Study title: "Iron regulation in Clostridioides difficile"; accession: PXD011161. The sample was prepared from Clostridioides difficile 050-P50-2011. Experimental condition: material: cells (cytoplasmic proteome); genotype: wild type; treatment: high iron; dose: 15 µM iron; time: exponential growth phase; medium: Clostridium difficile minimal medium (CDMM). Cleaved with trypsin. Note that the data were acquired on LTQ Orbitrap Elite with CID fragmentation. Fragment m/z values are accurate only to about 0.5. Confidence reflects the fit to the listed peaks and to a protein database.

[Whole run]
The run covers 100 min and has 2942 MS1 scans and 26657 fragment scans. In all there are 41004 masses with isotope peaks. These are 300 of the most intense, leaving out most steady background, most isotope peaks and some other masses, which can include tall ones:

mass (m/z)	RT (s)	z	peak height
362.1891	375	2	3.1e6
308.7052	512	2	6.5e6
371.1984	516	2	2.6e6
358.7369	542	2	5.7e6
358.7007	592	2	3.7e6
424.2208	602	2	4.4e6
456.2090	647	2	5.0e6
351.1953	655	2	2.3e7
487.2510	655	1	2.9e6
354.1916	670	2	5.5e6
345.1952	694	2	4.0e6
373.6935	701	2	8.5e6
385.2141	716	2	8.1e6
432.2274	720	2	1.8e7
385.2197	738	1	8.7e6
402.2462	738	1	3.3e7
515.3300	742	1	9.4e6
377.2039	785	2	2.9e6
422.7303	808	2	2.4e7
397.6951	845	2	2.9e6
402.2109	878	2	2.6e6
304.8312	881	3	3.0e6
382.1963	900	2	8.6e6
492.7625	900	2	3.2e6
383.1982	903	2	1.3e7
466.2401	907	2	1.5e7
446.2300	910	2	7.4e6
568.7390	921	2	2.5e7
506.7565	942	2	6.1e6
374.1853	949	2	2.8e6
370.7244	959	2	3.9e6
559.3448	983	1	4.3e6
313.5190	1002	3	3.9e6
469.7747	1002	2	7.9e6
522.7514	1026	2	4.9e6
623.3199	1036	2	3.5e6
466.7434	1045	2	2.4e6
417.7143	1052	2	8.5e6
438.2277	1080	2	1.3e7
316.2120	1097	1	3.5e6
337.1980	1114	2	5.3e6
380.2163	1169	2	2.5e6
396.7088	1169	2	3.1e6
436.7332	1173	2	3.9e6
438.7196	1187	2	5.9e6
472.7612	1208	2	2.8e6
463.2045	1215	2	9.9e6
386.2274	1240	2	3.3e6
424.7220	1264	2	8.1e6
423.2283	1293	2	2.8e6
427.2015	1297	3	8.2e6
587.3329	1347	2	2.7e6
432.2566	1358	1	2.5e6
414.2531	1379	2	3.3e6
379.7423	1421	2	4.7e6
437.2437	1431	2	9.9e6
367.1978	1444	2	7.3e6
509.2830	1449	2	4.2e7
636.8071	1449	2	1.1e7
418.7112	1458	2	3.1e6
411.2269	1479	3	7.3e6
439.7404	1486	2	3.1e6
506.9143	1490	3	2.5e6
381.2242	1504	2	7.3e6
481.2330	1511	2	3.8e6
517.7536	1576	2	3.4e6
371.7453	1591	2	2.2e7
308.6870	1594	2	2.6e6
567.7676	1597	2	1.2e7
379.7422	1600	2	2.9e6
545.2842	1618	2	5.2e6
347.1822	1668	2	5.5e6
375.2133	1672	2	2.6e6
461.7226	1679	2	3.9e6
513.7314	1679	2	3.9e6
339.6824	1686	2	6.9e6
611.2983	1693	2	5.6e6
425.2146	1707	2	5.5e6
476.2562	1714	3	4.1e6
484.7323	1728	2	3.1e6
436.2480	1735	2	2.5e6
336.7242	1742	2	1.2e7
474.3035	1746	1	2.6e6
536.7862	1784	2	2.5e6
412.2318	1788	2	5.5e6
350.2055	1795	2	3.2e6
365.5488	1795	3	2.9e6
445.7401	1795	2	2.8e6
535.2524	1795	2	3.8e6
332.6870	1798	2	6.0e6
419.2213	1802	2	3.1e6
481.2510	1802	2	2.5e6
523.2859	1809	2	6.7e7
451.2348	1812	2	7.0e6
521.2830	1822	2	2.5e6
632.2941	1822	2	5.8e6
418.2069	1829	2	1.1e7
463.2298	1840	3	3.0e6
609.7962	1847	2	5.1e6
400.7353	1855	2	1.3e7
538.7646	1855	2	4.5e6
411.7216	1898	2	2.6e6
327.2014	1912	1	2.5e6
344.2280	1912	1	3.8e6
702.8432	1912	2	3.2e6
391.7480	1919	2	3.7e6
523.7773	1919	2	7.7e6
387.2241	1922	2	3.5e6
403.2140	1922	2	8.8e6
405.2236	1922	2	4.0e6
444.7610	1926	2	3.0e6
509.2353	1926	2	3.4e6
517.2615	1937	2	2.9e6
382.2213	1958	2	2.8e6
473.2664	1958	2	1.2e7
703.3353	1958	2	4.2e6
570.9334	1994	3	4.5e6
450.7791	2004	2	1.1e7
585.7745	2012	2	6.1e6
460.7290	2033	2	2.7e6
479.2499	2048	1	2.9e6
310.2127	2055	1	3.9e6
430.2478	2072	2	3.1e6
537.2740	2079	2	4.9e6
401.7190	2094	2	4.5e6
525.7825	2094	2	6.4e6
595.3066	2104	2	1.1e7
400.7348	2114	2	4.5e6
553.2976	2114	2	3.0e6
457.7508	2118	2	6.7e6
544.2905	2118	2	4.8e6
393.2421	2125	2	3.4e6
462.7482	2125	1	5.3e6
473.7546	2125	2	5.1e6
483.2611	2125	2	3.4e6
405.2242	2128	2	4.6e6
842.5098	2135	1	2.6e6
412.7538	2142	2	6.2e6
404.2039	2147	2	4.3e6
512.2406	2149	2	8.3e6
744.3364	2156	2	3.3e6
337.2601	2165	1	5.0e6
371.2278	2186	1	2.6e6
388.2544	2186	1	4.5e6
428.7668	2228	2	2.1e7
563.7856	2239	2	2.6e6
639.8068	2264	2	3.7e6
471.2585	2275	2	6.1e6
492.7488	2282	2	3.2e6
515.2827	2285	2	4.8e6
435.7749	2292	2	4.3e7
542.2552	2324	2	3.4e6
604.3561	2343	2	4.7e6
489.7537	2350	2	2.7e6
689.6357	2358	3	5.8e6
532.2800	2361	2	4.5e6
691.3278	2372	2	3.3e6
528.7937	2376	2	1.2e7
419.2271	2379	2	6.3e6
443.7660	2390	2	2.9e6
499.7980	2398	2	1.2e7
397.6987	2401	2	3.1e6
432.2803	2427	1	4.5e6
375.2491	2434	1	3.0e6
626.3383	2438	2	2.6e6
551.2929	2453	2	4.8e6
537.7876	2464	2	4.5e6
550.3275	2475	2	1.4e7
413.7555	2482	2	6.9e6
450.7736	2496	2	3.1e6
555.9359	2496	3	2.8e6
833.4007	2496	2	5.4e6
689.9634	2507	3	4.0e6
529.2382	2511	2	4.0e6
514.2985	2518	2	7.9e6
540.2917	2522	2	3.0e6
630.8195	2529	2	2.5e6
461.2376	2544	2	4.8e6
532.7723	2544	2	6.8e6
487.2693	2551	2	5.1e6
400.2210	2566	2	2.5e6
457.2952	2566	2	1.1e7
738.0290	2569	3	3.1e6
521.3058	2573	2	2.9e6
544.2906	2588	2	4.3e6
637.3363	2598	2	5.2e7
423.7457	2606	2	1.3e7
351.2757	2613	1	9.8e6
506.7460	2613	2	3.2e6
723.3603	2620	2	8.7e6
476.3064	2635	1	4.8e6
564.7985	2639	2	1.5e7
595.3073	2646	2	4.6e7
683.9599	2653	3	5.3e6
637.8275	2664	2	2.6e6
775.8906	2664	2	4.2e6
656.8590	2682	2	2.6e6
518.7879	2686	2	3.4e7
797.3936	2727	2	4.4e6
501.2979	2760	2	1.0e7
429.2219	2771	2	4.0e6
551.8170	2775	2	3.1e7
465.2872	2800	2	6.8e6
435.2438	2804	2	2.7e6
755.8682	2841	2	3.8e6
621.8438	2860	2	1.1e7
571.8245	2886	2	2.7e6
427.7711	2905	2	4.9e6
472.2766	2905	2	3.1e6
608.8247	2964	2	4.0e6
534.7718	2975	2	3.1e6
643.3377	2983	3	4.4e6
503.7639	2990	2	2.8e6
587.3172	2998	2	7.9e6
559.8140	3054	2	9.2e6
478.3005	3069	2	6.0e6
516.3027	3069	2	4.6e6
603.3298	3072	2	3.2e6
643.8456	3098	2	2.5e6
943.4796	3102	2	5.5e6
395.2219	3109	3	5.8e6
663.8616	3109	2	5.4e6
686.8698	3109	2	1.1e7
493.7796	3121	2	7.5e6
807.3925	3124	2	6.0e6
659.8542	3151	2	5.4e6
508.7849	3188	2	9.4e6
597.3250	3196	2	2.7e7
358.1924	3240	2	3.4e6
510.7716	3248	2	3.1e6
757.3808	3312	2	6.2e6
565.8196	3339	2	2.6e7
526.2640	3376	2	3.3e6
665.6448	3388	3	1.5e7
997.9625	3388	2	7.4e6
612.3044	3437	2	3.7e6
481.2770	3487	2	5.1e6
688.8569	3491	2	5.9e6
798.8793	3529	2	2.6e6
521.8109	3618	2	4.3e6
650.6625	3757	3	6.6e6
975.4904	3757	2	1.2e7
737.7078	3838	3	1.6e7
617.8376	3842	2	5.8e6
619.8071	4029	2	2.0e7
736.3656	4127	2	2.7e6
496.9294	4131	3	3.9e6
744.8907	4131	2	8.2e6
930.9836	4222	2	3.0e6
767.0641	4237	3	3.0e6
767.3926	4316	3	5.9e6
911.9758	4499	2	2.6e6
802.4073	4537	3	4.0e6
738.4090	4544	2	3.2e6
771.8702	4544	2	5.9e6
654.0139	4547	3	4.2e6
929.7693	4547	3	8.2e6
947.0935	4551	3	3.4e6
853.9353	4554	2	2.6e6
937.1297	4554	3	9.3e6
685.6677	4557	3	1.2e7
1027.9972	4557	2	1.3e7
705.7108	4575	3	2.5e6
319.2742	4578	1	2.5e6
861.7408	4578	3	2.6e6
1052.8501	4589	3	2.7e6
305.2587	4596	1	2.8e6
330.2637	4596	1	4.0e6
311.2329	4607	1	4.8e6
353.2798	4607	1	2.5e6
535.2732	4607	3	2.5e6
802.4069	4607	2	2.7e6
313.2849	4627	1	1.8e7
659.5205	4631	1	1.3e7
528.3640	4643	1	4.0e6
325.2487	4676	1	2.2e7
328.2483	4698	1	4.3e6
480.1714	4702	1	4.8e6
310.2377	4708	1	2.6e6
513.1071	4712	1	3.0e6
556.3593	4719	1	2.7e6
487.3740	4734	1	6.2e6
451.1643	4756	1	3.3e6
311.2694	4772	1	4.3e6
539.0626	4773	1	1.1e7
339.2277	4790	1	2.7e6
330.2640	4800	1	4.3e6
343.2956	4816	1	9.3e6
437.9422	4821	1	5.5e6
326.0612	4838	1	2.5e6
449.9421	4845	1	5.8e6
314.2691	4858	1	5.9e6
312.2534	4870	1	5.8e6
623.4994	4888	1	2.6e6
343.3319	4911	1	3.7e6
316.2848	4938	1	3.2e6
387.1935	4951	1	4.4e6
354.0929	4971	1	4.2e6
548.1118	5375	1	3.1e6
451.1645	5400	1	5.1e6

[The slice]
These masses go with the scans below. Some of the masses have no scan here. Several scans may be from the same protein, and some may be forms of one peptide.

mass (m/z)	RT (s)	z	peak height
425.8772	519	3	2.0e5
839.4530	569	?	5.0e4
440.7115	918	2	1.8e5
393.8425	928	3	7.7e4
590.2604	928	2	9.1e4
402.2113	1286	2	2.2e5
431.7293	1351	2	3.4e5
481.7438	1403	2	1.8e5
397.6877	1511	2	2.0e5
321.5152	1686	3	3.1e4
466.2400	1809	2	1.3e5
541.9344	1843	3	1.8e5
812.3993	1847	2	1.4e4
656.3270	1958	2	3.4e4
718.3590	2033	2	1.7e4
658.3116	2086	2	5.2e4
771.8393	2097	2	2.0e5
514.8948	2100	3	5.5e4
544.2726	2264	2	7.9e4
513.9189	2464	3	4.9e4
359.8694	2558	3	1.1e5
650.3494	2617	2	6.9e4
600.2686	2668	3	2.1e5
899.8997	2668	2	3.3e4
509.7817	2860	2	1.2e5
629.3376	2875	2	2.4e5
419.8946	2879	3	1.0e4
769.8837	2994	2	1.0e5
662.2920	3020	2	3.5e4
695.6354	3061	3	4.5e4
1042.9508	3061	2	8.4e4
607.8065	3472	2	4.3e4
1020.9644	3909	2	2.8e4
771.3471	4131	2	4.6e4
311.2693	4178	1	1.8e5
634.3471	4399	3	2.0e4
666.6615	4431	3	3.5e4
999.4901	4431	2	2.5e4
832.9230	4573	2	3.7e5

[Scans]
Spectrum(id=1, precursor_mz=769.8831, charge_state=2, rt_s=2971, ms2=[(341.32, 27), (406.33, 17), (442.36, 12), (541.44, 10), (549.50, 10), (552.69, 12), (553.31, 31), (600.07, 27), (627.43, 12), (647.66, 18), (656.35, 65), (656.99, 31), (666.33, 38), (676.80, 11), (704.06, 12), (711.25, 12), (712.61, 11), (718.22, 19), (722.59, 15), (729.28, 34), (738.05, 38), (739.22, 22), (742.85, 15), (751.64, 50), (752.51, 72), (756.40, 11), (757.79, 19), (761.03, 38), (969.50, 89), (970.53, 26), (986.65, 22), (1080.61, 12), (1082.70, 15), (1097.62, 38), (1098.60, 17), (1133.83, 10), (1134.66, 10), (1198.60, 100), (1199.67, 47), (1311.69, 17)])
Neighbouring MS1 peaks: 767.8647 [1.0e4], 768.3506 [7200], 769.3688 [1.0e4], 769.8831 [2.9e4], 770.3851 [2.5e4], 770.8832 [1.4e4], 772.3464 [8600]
Fragment assignments: b3 341.32; y4 406.33; b4 442.36; y10^2+ 549.50; y5 553.31; y11^2+ 600.07; b6 627.43; y12^2+ 656.35; y6 666.33; y13-H2O^2+ 704.06; b7-H2O 756.40; precursor-H2O^2+ 761.03; y9 969.50; y9 13C 970.53; b9 986.65; y10-NH3 1080.61; y10 1097.62; y10 13C 1098.60; y11 1198.60; y11 13C 1199.67; y12 1311.69
First choice: NLLTQGM(+15.99)VLM(+15.99)DGSK
Assignment confidence: 0.99
Protein: Leucine--tRNA ligase (leuS, Q182K8)

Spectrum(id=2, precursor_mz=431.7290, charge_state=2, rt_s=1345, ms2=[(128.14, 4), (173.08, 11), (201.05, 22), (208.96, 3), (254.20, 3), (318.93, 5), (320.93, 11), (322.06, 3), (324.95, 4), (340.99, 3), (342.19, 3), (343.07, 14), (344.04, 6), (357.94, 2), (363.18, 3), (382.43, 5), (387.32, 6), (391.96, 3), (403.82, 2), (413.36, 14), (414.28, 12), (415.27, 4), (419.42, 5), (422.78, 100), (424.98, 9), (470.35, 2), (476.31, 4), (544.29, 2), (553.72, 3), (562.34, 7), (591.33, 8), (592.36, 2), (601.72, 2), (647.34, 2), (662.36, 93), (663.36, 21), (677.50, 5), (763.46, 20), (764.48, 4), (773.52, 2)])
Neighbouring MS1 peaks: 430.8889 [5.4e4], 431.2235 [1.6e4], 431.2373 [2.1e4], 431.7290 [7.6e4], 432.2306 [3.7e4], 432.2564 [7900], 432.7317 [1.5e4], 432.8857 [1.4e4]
Fragment assignments: a2 173.08; b2 201.05; b3-H2O 254.20; y3 363.18; b4 387.32; precursor-H2O^2+ 422.78; y4 476.31; y5 591.33; y5 13C 592.36; y6 662.36; y6 13C 663.36; y7 763.46; y7 13C 764.48
First choice: VTADLSEK
Assignment confidence: 0.99
Protein: Leucine--tRNA ligase (leuS, Q182K8)

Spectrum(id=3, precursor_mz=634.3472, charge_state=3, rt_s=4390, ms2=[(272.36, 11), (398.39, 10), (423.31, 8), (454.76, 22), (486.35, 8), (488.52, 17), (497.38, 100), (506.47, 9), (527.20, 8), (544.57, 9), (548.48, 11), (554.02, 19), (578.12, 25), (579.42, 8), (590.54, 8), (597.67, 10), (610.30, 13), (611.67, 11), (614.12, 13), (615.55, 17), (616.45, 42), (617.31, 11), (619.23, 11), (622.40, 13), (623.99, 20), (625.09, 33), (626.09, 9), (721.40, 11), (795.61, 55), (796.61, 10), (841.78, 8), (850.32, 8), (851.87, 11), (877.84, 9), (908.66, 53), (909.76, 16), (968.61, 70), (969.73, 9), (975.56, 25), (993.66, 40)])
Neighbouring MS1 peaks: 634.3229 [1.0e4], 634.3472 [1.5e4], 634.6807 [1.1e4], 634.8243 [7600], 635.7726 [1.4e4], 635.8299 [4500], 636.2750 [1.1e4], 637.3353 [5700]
Fragment assignments: b7^2+ or y7^2+ 398.39; b8^2+ 454.76; b4 486.35; y9-H2O^2+ 488.52; y9^2+ 497.38; y10^2+ or b10^2+ 554.02; b11^2+ 611.67; y7 or b7 795.61; b8 908.66; b8 13C 909.76; y9 993.66
First choice: KEDLPVLLPTDVEFTGK
Assignment confidence: 0.90
Protein: Leucine--tRNA ligase (leuS, Q182K8)

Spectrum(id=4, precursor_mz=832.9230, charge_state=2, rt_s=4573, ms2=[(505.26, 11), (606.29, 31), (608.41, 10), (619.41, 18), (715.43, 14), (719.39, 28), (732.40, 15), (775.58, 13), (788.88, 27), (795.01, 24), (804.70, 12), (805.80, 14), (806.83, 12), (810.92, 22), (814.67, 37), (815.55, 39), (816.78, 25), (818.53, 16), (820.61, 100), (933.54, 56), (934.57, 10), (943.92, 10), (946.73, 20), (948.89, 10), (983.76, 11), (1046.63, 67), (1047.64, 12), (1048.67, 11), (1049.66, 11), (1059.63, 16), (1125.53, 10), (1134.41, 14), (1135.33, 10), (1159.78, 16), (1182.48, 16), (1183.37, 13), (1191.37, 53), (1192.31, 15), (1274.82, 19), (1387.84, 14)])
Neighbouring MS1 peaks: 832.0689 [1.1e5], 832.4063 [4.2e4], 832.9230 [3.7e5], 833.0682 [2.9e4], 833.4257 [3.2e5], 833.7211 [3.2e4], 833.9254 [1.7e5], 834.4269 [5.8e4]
Fragment assignments: y4 505.26; y5 606.29; b5 619.41; b6-NH3 715.43; y6 719.39; b6 732.40; y7 818.53; y8 933.54; y8 13C 934.57; y9 1046.63; y9 13C 1047.64; b9 1059.63; y10 1159.78; y11 1274.82; y12 1387.84
First choice: YNLDIIDVITEDNK
Assignment confidence: 0.99
Protein: Leucine--tRNA ligase (leuS, Q182K8)

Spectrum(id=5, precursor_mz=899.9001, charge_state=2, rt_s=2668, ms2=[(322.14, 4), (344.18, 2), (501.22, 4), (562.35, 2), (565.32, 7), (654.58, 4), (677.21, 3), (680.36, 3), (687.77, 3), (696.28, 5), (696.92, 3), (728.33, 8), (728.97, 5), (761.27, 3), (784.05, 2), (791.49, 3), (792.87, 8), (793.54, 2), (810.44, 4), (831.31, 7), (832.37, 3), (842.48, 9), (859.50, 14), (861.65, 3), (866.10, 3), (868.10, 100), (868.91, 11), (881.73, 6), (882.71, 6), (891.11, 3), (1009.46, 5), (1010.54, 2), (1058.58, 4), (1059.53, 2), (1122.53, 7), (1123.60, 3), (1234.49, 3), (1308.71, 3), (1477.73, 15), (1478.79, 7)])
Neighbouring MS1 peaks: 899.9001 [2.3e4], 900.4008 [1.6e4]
Fragment assignments: y2 322.14; b3 344.18; y4 565.32; b6 677.21; y5 680.36; y12^2+ 728.33; y13^2+ 792.87; y14^2+ 842.48; precursor-H2O^2+ 891.11; y8 1009.46; y8 13C 1010.54; y9 1122.53; y9 13C 1123.60; y11 1308.71; b13 1477.73; b13 13C 1478.79
First choice: DVEFGELNSQDKDM(+15.99)R
Assignment confidence: 0.99
Protein: Leucine--tRNA ligase (leuS, Q182K8)

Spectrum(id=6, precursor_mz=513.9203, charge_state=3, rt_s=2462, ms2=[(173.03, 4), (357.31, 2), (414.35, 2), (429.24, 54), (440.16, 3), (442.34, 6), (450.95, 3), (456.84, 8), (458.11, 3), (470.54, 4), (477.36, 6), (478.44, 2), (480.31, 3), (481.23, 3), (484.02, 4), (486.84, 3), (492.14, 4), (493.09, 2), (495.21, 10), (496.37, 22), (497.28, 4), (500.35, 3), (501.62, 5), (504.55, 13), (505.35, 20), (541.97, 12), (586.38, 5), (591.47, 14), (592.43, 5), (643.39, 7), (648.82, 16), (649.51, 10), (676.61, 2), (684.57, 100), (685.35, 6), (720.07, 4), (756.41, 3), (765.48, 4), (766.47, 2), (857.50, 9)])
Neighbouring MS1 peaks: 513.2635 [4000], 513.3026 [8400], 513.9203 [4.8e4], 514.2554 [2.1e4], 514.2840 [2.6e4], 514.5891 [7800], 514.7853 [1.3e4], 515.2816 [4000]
Fragment assignments: b5-H2O 440.16; b5 458.11; y8^2+ 477.36; y9^2+ 541.97; y10^2+ 591.47; y11^2+ 648.82; y12^2+ 684.57; y13^2+ 720.07
First choice: TAADVEKEGM(+15.99)FIGR
Assignment confidence: 0.99
Protein: Leucine--tRNA ligase (leuS, Q182K8)

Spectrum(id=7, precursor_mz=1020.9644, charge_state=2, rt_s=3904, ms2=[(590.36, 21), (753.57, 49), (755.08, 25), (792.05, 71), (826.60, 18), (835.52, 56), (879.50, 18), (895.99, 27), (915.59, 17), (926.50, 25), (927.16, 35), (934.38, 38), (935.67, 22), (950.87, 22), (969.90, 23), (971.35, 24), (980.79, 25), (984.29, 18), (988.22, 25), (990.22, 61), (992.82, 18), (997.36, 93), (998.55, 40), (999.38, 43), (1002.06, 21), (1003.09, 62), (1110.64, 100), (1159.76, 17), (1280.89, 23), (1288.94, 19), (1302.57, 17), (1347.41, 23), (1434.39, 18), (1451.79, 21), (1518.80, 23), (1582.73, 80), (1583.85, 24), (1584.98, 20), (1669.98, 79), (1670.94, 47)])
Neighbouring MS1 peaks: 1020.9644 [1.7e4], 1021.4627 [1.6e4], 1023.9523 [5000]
Fragment assignments: y6 590.36; y7 753.57; y14^2+ 792.05; y15-H2O^2+ 826.60; y15^2+ 835.52; y17-H2O^2+ 926.50; y17^2+ 935.67; y18^2+ 992.82; y9 997.36; y9 13C 998.55; y10 1110.64; b11 1159.76; b13 1451.79; y14 1582.73; y14 13C 1583.85; y15 1669.98; y15 13C 1670.94
First choice: GNTVSPM(+15.99)DIIDEYGADTAR
Assignment confidence: 0.99
Protein: Leucine--tRNA ligase (leuS, Q182K8)

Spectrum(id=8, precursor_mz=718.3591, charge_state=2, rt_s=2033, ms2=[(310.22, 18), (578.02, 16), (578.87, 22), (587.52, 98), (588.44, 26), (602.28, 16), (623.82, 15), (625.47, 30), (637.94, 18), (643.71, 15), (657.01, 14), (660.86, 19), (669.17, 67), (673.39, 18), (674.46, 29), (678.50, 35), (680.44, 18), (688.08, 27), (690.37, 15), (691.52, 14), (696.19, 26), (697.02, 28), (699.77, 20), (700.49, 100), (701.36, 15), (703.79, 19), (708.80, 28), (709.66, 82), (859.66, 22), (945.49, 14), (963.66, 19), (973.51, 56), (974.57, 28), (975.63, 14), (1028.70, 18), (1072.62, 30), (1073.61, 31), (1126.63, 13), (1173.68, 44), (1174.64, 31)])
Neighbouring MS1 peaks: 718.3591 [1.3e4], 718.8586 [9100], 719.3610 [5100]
Fragment assignments: y2 310.22; y9^2+ 587.52; y4 602.28; y10^2+ 669.17; precursor-H2O^2+ 709.66; b8-H2O 945.49; b8 963.66; y7 973.51; y7 13C 974.57; y8 1072.62; b9 1126.63; y9 1173.68; y9 13C 1174.64
First choice: VYTVNKEEYYK
Assignment confidence: 0.99
Protein: Uncharacterized protein (SAMEA1710456_02589, A0AAX3H1V2)

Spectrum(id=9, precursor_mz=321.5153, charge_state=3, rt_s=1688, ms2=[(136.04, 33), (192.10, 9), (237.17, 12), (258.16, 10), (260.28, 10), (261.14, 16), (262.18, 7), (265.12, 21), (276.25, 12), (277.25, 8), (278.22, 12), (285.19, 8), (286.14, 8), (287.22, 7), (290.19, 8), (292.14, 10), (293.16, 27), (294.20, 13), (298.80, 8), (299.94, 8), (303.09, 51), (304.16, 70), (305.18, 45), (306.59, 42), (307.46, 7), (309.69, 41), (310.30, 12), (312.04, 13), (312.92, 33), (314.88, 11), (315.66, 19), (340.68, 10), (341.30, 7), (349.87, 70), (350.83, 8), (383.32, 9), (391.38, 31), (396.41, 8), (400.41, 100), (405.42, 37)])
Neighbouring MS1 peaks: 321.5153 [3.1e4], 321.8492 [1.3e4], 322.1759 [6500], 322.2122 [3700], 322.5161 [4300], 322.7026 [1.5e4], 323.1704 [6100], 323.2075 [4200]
Fragment assignments: Imm-Y 136.04; a2 237.17; b4^2+ 258.16; y2 260.28; b2 265.12; precursor-H2O^3+ 315.66; y6^2+ 349.87; y7^2+ 400.41
First choice: YTIHSTLK
Assignment confidence: 0.95
Protein: Leucine--tRNA ligase (leuS, Q182K8)

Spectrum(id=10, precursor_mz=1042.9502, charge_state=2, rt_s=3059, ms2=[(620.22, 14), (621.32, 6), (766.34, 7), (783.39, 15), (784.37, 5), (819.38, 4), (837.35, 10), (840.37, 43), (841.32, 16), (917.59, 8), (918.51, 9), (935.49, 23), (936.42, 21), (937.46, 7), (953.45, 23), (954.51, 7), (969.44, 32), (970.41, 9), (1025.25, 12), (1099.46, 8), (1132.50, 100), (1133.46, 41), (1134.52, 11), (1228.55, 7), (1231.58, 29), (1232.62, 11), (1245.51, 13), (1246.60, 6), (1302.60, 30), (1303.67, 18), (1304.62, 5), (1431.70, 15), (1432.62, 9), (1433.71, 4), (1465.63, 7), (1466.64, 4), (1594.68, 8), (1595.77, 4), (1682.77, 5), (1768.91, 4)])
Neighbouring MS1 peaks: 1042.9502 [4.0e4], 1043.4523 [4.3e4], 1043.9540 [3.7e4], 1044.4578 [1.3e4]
Fragment assignments: y6 620.22; y6 13C 621.32; y7 or b7 783.39; b8-NH3 837.35; y8 840.37; y8 13C 841.32; y17^2+ or b9-H2O 935.49; b9 953.45; b9 13C 954.51; y9 969.44; y9 13C 970.41; b10-NH3 1099.46; y10 1132.50; y10 13C 1133.46; b11-NH3 1228.55; y11 1231.58; y11 13C 1232.62; b11 1245.51; b11 13C 1246.60; y12 1302.60; y12 13C 1303.67; y13 1431.70; y13 13C 1432.62; b13 1465.63; b13 13C 1466.64; y14 1594.68; y14 13C 1595.77; y16 1768.91
First choice: NTTSSYEAVYEGYSDDGVK
Assignment confidence: 0.99
Protein: Uncharacterized protein (SAMEA1710456_02589, A0AAX3H1V2)

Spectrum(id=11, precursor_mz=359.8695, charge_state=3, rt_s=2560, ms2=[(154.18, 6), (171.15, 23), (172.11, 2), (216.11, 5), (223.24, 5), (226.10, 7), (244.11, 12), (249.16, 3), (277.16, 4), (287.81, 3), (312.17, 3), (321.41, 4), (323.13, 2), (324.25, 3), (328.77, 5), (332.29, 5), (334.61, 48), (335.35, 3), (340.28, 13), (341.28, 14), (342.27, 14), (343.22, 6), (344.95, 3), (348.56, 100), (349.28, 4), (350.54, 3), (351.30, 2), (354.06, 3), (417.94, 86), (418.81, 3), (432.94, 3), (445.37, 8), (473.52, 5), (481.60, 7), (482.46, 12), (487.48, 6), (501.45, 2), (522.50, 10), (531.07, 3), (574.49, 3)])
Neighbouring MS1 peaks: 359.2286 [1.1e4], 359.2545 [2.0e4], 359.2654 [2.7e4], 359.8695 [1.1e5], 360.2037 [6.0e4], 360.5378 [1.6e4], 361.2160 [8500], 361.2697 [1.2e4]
Fragment assignments: a2 216.11; y4^2+ 223.24; b2 244.11; y5^2+ 287.81; y3 332.29; b3-NH3 340.28; y7^2+ 417.94; y4 445.37; y8^2+ 482.46; y5 574.49
First choice: NEIFEIGKK
Assignment confidence: 0.98
Protein: Uncharacterized protein (SAMEA1710456_02589, A0AAX3H1V2)

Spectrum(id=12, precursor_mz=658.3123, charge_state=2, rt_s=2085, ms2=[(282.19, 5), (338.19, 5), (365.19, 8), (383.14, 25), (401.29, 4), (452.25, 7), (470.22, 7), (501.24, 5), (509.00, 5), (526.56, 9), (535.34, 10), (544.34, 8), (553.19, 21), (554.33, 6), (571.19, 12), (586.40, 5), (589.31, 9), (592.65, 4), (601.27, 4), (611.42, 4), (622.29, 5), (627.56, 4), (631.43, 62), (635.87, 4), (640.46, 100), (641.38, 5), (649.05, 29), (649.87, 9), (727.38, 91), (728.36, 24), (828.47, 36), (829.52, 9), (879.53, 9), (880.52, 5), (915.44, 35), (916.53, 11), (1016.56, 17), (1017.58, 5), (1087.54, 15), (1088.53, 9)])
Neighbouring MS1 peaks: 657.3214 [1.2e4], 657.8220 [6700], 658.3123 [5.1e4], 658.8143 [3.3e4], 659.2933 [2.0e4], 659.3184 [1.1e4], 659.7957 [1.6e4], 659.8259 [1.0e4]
Fragment assignments: b3-H2O 282.19; y2 338.19; b4-H2O 383.14; b4 401.29; b5-H2O 470.22; y3 501.24; y8^2+ 509.00; y9-H2O^2+ 535.34; y9^2+ 544.34; b6 589.31; y5 727.38; y5 13C 728.36; y6 828.47; y6 13C 829.52; y7 915.44; y7 13C 916.53; y8 1016.56; y8 13C 1017.58; y9 1087.54; y9 13C 1088.53
First choice: EVATSTPEYYR
Assignment confidence: 0.99
Protein: Leucine--tRNA ligase (leuS, Q182K8)

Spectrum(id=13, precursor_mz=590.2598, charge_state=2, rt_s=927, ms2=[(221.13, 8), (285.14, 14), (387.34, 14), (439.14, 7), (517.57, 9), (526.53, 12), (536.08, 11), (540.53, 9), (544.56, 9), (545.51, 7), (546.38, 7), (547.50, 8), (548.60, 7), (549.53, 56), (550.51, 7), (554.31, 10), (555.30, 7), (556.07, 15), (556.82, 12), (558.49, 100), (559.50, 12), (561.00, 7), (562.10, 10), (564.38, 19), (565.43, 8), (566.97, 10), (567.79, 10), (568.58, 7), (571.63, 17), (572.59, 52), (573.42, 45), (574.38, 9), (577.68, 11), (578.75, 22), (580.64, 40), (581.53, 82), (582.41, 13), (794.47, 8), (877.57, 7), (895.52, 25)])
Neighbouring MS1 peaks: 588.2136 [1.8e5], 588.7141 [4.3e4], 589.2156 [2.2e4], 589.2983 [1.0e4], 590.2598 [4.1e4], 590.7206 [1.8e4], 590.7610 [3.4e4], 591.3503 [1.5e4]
Fragment assignments: b2 285.14; y4 546.38; precursor-H2O^2+ 581.53; y6 794.47; y7-H2O 877.57; y7 895.52
First choice: M(+15.99)HTM(+15.99)TEIER
Assignment confidence: 0.99
Protein: Leucine--tRNA ligase (leuS, Q182K8)

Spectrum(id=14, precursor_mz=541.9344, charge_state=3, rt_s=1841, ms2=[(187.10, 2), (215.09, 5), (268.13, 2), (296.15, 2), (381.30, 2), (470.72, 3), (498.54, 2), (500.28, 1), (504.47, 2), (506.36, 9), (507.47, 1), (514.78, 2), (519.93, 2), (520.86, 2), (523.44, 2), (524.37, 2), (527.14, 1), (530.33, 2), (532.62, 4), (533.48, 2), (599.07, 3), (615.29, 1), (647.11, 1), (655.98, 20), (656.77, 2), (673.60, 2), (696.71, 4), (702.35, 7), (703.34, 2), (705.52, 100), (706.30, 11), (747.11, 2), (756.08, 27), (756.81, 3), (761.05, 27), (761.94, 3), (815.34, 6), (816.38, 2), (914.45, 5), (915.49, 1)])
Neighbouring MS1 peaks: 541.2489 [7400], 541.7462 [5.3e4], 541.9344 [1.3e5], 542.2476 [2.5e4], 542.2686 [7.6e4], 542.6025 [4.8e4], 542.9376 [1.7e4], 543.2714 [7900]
Fragment assignments: a2 187.10; b2 215.09; y10^2+ 599.07; y11^2+ 655.98; y12^2+ 705.52; y13^2+ 756.08
First choice: LTVNSNISKDEM(+15.99)EK
Assignment confidence: 0.90
Protein: Leucine--tRNA ligase (leuS, Q182K8)

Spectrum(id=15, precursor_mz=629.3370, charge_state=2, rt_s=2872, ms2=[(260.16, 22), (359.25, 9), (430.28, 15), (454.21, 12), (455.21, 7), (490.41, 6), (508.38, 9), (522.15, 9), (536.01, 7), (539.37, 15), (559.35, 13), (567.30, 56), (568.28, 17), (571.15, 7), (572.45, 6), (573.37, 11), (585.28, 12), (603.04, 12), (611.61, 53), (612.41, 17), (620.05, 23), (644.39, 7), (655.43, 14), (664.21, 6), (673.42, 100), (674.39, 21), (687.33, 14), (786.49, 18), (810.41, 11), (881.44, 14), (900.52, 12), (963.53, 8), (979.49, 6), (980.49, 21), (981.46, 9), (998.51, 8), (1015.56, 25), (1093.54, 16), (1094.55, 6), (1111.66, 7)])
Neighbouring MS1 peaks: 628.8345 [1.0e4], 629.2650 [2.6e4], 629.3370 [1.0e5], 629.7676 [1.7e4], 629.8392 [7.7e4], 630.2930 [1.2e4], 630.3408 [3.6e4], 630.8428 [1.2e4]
Fragment assignments: y2 260.16; y3 359.25; y4 430.28; b4-H2O 454.21; y9^2+ 508.38; y5 559.35; b5-H2O 567.30; b5 585.28; y6-H2O 655.43; y6 673.42; y6 13C 674.39; y7 786.49; b7-H2O 810.41; b8-H2O 881.44; y8 900.52; b9-H2O 980.49; b9 998.51; y9 1015.56; b10-H2O 1093.54
First choice: ELDNINEAVIK
Assignment confidence: 0.99
Protein: Leucine--tRNA ligase (leuS, Q182K8)

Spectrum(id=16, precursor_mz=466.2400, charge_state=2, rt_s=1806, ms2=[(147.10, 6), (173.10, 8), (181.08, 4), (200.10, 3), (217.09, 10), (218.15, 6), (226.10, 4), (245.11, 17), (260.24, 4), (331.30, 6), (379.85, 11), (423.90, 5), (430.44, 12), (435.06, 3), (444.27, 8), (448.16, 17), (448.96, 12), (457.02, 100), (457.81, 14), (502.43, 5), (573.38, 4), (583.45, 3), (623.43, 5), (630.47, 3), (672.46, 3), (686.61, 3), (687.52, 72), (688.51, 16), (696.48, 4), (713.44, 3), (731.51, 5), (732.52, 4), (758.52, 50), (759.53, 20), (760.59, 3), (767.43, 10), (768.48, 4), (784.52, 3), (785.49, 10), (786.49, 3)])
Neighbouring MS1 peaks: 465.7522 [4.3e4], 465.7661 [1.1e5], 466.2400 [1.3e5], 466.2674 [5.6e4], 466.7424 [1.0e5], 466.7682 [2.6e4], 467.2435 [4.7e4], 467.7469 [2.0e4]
Fragment assignments: y1 147.10; a2 217.09; b2 245.11; y2 260.24; b4 430.44; precursor-H2O^2+ 457.02; y4 502.43; y5 630.47; b6 672.46; y6 687.52; y6 13C 688.51; b7-H2O 767.43; b7 785.49; b7 13C 786.49
First choice: DEGQEIIK
Assignment confidence: 0.98
Protein: ATP synthase subunit b (atpF, Q180X1)

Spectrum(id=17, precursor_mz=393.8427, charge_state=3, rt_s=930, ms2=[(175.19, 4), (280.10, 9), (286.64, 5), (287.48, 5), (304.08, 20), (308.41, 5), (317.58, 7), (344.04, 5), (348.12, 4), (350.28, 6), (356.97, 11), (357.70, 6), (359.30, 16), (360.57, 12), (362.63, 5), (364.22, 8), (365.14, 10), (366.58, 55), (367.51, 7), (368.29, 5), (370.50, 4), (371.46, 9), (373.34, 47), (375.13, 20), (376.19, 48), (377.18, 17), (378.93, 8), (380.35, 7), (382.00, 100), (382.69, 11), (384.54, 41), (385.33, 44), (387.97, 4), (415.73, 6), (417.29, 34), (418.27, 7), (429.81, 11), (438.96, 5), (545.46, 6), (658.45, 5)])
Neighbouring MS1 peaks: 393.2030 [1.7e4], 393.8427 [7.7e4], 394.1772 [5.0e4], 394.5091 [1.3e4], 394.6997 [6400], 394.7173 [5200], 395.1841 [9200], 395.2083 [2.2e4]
Fragment assignments: y1 175.19; y2 304.08; b5^2+ 317.58; b6-H2O^2+ 373.34; b6^2+ 382.00; y3 417.29; y3 13C 418.27; b7-H2O^2+ 429.81
First choice: M(+15.99)HTM(+15.99)TEIER
Assignment confidence: 0.95
Protein: Leucine--tRNA ligase (leuS, Q182K8)

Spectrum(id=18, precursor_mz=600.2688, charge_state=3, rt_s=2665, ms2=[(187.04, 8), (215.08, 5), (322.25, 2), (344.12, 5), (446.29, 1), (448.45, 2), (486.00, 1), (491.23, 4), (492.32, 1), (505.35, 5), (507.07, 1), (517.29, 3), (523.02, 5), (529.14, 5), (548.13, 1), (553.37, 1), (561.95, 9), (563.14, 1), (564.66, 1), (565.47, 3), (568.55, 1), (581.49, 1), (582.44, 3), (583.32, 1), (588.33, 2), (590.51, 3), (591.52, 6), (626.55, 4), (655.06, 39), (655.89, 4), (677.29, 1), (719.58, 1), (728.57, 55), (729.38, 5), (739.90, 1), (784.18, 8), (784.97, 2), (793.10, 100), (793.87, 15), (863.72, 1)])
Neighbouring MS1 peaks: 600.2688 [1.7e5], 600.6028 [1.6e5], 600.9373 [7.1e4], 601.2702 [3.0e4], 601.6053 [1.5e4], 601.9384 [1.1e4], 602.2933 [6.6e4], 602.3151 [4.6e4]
The same neutral mass as scan 5, at another charge and at about the same time. The peaks in common include scan 5's b3, y12^2+ and y13^2+.
Fragment assignments: a2 187.04; b2 215.08; b3 344.12; b4 491.23; b4 13C 492.32; y8^2+ 505.35; y9^2+ 561.95; y10^2+ 626.55; y11^2+ 655.06; y12^2+ 728.57; y13-H2O^2+ or y13-NH3^2+ 784.18; y13^2+ 793.10
First choice: DVEFGELNSQDKDM(+15.99)R
Assignment confidence: 0.99
Protein: Leucine--tRNA ligase (leuS, Q182K8)

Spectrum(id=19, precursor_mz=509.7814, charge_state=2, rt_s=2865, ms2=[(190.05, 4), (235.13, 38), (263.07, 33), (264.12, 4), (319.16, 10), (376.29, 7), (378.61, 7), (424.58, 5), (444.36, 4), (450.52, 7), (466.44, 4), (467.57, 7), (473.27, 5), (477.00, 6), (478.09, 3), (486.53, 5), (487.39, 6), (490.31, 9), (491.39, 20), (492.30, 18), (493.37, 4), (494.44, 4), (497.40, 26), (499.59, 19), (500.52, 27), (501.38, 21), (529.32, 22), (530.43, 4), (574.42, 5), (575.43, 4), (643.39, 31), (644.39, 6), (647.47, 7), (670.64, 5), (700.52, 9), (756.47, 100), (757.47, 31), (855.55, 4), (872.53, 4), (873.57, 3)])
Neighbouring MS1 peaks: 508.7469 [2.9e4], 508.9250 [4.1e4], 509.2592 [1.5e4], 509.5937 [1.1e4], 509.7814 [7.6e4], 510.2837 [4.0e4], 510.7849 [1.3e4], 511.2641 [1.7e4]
Fragment assignments: a2 235.13; b2 263.07; y3 319.16; b3 376.29; b4-NH3 473.27; b4 490.31; precursor-H2O^2+ 500.52; y5 529.32; y5 13C 530.43; y6 643.39; y6 13C 644.39; b6 700.52; y7 756.47; y7 13C 757.47; b8 872.53
First choice: YVINPLN(+0.98)GK
Assignment confidence: 0.95
Protein: Leucine--tRNA ligase (leuS, Q182K8)

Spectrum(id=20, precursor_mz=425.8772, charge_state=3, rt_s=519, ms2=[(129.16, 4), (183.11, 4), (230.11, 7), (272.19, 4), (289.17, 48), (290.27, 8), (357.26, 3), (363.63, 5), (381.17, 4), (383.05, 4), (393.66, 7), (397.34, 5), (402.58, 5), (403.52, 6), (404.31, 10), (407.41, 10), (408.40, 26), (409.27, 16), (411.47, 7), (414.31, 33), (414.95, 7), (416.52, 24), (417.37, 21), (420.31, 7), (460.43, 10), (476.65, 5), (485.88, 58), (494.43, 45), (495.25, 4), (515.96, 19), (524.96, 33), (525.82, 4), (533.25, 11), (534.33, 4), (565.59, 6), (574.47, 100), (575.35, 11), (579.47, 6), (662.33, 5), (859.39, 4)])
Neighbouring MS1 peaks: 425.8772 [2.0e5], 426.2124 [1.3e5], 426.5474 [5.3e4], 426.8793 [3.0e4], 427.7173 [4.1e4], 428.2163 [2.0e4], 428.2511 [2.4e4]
Fragment assignments: y2-NH3 272.19; y2 289.17; b3 357.26; y3 404.31; y7^2+ 460.43; b8^2+ 494.43; y8-H2O^2+ 515.96; y8^2+ 524.96; y4 533.25; y4 13C 534.33; y9^2+ 574.47; y5 662.33
First choice: KVEKEEEDNR
Assignment confidence: 0.99
Protein: Uncharacterized protein (SAMEA1710456_02589, A0AAX3H1V2)

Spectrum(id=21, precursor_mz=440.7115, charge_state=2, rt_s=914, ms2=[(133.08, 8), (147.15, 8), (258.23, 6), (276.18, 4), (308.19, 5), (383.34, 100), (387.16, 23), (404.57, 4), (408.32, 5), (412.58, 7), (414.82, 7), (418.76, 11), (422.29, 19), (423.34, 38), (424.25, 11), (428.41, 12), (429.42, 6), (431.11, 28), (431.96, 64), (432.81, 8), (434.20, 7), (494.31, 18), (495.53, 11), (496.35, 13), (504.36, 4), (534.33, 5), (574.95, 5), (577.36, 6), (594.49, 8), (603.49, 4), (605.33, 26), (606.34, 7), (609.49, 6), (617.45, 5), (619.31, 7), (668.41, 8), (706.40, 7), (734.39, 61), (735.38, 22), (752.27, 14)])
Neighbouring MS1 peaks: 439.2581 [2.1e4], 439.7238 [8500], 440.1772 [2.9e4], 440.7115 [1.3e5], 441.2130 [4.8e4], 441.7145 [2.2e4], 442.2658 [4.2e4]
Fragment assignments: y1 147.15; y2-H2O 258.23; y2 276.18; y6^2+ 383.34; b3 387.16; precursor-H2O^2+ 431.96; y4 494.31; b4 534.33; a5 577.36; b5 605.33; b5 13C 606.34; a6 706.40; b6 734.39; b6 13C 735.38
First choice: DRDFAEK
Assignment confidence: 0.99
Protein: Leucine--tRNA ligase (leuS, Q182K8)

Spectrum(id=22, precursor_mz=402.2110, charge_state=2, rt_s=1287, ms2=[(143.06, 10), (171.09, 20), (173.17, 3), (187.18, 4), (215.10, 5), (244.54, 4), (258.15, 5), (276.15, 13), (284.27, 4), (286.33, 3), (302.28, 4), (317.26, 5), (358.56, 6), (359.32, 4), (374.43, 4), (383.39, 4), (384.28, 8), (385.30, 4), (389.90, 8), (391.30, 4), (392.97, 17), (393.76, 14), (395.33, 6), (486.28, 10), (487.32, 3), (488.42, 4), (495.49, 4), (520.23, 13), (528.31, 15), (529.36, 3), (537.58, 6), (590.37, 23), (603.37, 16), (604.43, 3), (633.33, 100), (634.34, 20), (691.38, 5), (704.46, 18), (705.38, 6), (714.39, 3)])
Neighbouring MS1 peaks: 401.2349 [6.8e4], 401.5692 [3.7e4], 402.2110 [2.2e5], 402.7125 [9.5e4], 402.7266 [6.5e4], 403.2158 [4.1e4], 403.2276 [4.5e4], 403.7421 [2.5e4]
Fragment assignments: a2 143.06; b2 171.09; y2-H2O 258.15; y2 276.15; b3 284.27; y5^2+ 317.26; y3 391.30; precursor-H2O^2+ 392.97; b4-H2O 395.33; y4 520.23; b5 528.31; b5 13C 529.36; y5 633.33; y5 13C 634.34; y6 704.46; y6 13C 705.38
First choice: VALEDEK
Assignment confidence: 0.99
Protein: Leucine--tRNA ligase (leuS, Q182K8)

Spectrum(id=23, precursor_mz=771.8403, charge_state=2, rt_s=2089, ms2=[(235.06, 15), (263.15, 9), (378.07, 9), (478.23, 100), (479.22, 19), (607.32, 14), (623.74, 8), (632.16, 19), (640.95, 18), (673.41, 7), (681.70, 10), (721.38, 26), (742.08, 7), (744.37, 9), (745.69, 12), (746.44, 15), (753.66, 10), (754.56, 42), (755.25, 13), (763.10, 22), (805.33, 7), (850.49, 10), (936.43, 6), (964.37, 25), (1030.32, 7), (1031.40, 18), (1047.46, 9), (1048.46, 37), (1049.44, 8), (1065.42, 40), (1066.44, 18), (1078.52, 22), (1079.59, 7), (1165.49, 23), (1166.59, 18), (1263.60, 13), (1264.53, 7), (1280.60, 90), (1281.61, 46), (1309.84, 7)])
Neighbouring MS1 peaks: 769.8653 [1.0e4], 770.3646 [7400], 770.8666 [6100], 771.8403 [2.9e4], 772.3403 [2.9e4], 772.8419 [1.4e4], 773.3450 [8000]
Fragment assignments: a2 235.06; b2 263.15; b3 378.07; y4 478.23; y4 13C 479.22; y5 607.32; y11^2+ 640.95; y6 721.38; precursor-H2O^2+ 763.10; b7-NH3 805.33; y7 850.49; b8 936.43; y8 964.37; b9-H2O 1047.46; b9-NH3 1048.46; b9-NH3 13C 1049.44; b9 1065.42; b9 13C 1066.44; y9 1078.52; y9 13C 1079.59; y10 1165.49; y10 13C 1166.59; y11-NH3 1263.60; y11-NH3 13C 1264.53; y11 1280.60; y11 13C 1281.61
First choice: YVDSNNENEPFSK
Assignment confidence: 0.99
Protein: Leucine--tRNA ligase (leuS, Q182K8)

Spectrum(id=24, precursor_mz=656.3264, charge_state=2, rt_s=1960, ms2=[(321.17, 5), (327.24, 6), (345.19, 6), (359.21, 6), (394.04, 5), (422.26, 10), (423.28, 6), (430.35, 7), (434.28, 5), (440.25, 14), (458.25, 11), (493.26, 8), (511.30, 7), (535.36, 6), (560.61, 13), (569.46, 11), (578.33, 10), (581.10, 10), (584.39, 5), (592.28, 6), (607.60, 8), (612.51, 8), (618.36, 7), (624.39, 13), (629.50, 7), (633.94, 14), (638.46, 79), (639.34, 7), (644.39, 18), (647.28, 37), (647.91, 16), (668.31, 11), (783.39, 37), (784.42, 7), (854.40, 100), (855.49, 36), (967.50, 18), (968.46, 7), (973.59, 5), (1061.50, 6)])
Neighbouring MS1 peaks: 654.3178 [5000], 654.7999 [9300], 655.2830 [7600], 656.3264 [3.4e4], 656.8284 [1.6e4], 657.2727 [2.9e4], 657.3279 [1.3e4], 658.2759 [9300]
Fragment assignments: y3 321.17; b4-H2O 327.24; b4 345.19; a5 430.35; y4 434.28; b5-H2O 440.25; b5 458.25; b6-H2O 511.30; y11-H2O^2+ 569.46; y11^2+ 578.33; b7 644.39; precursor-H2O^2+ 647.28; y6 668.31; y7 783.39; y7 13C 784.42; y8 854.40; y8 13C 855.49; y9 967.50; y9 13C 968.46; b10-H2O 973.59; b11-NH3 1061.50
First choice: VGSTIADSM(+15.99)LSSK
Assignment confidence: 0.99
Protein: Type II secretion system F family protein (KRQ00_002110, A0A9P3YQW0)

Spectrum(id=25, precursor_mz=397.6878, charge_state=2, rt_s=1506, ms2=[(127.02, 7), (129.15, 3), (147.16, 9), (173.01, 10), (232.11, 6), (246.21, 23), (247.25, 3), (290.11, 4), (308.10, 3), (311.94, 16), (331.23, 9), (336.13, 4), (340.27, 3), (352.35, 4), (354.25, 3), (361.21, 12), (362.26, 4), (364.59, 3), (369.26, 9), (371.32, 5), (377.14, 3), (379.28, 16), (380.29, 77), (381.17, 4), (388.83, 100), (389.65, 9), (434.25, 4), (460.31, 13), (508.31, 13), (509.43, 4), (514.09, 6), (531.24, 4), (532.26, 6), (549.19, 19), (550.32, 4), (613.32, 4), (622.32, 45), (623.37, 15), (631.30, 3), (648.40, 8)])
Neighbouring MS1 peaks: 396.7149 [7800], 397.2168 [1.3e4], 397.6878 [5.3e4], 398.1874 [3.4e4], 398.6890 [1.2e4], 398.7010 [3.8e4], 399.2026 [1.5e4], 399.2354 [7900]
Fragment assignments: y1-H2O 129.15; y1 147.16; b2 173.01; y2 246.21; y5^2+ 311.94; y3 361.21; y3 13C 362.26; y6^2+ 369.26; precursor-H2O^2+ 388.83; b4 434.25; y4 508.31; y4 13C 509.43; b5-H2O 531.24; b5-NH3 532.26; b5 549.19; b5 13C 550.32; y5 622.32; y5 13C 623.37; b6-NH3 631.30; b6 648.40
First choice: GDNFDVK
Assignment confidence: 0.99
Protein: Uncharacterized protein (SAMEA1710456_02589, A0AAX3H1V2)

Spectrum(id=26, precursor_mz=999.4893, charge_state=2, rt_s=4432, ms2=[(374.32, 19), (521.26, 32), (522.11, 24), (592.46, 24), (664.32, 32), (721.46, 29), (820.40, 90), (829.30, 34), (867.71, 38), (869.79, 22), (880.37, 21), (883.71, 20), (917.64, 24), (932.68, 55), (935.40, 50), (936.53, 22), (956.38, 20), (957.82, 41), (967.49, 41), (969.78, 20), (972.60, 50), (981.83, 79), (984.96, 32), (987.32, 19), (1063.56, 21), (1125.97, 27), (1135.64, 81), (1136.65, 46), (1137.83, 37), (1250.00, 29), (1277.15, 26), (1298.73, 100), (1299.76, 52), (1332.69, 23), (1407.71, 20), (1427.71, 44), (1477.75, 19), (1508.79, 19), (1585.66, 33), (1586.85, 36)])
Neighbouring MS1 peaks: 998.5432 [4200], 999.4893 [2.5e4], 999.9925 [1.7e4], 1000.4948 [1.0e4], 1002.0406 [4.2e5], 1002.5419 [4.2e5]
Fragment assignments: y3 374.32; y4 521.26; y5 592.46; y6 721.46; y7 820.40; y15^2+ 829.30; y8 935.40; y8 13C 936.53; b10 1063.56; y10 1135.64; y10 13C 1136.65; y11 1298.73; y11 13C 1299.76; y12 1427.71; b14 1477.75; y14 1585.66; y14 13C 1586.85
First choice: ELVAGTEYEADVEAFVQK
Assignment confidence: 0.99
Protein: Leucine--tRNA ligase (leuS, Q182K8)

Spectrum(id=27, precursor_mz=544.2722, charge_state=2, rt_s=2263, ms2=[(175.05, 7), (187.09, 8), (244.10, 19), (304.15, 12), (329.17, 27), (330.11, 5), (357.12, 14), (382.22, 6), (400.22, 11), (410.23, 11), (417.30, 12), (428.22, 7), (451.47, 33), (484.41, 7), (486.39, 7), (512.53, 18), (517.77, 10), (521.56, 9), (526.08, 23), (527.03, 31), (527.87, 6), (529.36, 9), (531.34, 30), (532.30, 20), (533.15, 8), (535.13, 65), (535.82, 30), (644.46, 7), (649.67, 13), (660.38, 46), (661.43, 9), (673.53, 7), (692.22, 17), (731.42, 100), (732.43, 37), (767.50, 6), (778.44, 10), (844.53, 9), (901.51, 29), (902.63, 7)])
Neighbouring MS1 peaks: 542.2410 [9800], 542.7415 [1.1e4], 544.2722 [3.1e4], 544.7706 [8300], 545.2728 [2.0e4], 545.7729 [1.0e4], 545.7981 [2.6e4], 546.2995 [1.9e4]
Fragment assignments: y1 175.05; b2 187.09; b3 244.10; y2 304.15; a4 329.17; b4 357.12; y3-NH3 or a5 400.22; b5-H2O 410.23; y3 417.30; b5 428.22; y8^2+ 451.47; y4 531.34; precursor-H2O^2+ 535.13; y5 660.38; y5 13C 661.43; y6 731.42; y6 13C 732.43; b8-NH3 767.50; y7 844.53; y8 901.51; y8 13C 902.63
First choice: GEGLAENLER
Assignment confidence: 0.99
Protein: Type II secretion system F family protein (KRQ00_002110, A0A9P3YQW0)

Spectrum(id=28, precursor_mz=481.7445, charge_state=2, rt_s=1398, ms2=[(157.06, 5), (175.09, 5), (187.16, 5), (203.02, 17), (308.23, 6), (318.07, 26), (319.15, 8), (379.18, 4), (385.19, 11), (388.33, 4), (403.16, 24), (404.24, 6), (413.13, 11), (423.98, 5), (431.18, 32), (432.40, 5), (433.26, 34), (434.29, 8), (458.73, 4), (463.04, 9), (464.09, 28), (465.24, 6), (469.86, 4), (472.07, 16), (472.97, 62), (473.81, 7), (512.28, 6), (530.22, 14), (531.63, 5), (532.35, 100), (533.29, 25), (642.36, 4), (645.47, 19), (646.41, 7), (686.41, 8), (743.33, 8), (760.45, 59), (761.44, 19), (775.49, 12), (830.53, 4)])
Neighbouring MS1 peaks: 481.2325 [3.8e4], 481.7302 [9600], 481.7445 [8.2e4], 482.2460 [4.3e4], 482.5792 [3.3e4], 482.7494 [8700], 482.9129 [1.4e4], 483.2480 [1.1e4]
Fragment assignments: a2 175.09; b2 203.02; b3 318.07; y3 319.15; a4 403.16; b4-H2O 413.13; b4 431.18; y4 433.26; y4 13C 434.29; precursor-H2O^2+ 472.97; b5-H2O 512.28; b5 530.22; y5 532.35; y5 13C 533.29; y6 645.47; y6 13C 646.41; y7-NH3 743.33; y7 760.45; y7 13C 761.44
First choice: SDDIVNTAK
Assignment confidence: 0.99
Protein: ATP synthase subunit b (atpF, Q180X1)

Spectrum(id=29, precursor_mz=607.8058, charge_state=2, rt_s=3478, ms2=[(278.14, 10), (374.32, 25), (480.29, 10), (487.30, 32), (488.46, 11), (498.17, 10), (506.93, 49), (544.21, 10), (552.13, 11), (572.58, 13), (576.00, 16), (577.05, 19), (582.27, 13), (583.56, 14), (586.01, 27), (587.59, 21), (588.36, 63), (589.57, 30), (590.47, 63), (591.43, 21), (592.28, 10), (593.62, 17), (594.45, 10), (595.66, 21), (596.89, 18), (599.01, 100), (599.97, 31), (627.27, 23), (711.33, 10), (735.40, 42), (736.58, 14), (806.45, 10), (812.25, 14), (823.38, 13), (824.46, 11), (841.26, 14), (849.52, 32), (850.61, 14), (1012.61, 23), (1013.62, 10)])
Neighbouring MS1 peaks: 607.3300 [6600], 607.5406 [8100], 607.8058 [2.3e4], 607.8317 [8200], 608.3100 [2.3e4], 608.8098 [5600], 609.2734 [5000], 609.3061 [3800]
Fragment assignments: y3 374.32; b4 480.29; y4 487.30; y4 13C 488.46; y8^2+ 506.93; y5 588.36; precursor-H2O^2+ 599.01; b5 627.27; b6-NH3 711.33; y6 735.40; y6 13C 736.58; b7-H2O 823.38; b7 841.26; y7 849.52; y7 13C 850.61; y8 1012.61; y8 13C 1013.62
First choice: SDYNFTINIK
Assignment confidence: 0.99
Protein: Uncharacterized protein (SAMEA1710456_02589, A0AAX3H1V2)

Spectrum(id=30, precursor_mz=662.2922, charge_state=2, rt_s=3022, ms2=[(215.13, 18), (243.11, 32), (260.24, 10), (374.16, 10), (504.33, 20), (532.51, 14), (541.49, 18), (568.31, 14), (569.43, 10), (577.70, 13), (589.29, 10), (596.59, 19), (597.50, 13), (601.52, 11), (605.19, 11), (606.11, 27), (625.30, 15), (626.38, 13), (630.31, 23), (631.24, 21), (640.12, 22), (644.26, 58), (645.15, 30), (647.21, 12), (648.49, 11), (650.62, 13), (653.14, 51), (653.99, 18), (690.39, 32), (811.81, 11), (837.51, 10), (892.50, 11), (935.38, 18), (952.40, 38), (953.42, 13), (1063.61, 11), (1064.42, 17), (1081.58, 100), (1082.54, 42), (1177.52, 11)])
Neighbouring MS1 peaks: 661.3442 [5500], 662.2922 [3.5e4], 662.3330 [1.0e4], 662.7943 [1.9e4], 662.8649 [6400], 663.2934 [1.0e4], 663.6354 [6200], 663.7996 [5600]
Fragment assignments: a2 215.13; b2 243.11; y2 260.24; y4 504.33; y8^2+ 541.49; precursor-H2O^2+ 653.14; y5 690.39; y6 837.51; b7 935.38; y7 952.40; y7 13C 953.42; b8 1064.42; y8 1081.58; y8 13C 1082.54; b9 1177.52
First choice: IEEDM(+15.99)WDEIK
Assignment confidence: 0.99
Protein: Uncharacterized protein (SAMEA1710456_02589, A0AAX3H1V2)

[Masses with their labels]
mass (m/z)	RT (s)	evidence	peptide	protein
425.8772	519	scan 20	KVEKEEEDNR	Uncharacterized protein (A0AAX3H1V2)
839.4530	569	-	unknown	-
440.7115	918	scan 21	DRDFAEK	leuS
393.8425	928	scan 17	M(+15.99)HTM(+15.99)TEIER	leuS
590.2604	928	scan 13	M(+15.99)HTM(+15.99)TEIER	leuS
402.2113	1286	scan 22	VALEDEK	leuS
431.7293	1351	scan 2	VTADLSEK	leuS
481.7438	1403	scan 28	SDDIVNTAK	atpF
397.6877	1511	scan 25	GDNFDVK	Uncharacterized protein (A0AAX3H1V2)
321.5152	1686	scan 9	YTIHSTLK	leuS
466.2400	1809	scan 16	DEGQEIIK	atpF
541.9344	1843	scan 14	LTVNSNISKDEM(+15.99)EK	leuS
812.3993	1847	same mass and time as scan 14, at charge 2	LTVNSNISKDEM(+15.99)EK	leuS
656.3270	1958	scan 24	VGSTIADSM(+15.99)LSSK	Type II secretion system F family protein (A0A9P3YQW0)
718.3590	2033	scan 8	VYTVNKEEYYK	Uncharacterized protein (A0AAX3H1V2)
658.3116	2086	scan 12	EVATSTPEYYR	leuS
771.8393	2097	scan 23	YVDSNNENEPFSK	leuS
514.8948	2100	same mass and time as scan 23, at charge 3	YVDSNNENEPFSK	leuS
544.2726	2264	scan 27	GEGLAENLER	Type II secretion system F family protein (A0A9P3YQW0)
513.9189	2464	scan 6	TAADVEKEGM(+15.99)FIGR	leuS
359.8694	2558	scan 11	NEIFEIGKK	Uncharacterized protein (A0AAX3H1V2)
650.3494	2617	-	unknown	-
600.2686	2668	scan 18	DVEFGELNSQDKDM(+15.99)R	leuS
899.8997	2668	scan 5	DVEFGELNSQDKDM(+15.99)R	leuS
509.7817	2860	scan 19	YVINPLN(+0.98)GK	leuS
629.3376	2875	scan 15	ELDNINEAVIK	leuS
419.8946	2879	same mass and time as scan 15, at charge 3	ELDNINEAVIK	leuS
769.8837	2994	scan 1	NLLTQGM(+15.99)VLM(+15.99)DGSK	leuS
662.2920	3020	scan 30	IEEDM(+15.99)WDEIK	Uncharacterized protein (A0AAX3H1V2)
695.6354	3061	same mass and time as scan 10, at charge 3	NTTSSYEAVYEGYSDDGVK	Uncharacterized protein (A0AAX3H1V2)
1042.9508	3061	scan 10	NTTSSYEAVYEGYSDDGVK	Uncharacterized protein (A0AAX3H1V2)
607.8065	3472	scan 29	SDYNFTINIK	Uncharacterized protein (A0AAX3H1V2)
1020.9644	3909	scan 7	GNTVSPM(+15.99)DIIDEYGADTAR	leuS
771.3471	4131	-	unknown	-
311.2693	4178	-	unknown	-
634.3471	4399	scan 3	KEDLPVLLPTDVEFTGK	leuS
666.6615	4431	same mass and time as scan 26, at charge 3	ELVAGTEYEADVEAFVQK	leuS
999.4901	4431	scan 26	ELVAGTEYEADVEAFVQK	leuS
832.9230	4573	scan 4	YNLDIIDVITEDNK	leuS

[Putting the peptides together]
- Scans 1, 2, 3, 4, 5, 6, 7, 9, 12, 13, 14, 15, 17, 18, 19, 21, 22, 23 and 26: 17 peptides of Leucine--tRNA ligase (leuS, Q182K8). These scans cover residues 124-134, 270-319, 348-368, 435-451, 494-506, 553-566, 572-590, 634-656, 658-665, 687-697 and 760-780 of its 806 residues.
- Scans 8, 10, 11, 20, 25, 29 and 30: 7 peptides of Uncharacterized protein (SAMEA1710456_02589, A0AAX3H1V2). These scans cover residues 44-53, 77-86, 97-115, 125-135, 209-225 and 257-265 of its 265 residues.
- Scans 16 and 28: 2 peptides of ATP synthase subunit b (atpF, Q180X1). These scans cover residues 75-82 and 92-100 of its 165 residues.
- Scans 24 and 27: 2 peptides of Type II secretion system F family protein (KRQ00_002110, A0A9P3YQW0). These scans cover residues 112-124 and 316-325 of its 402 residues.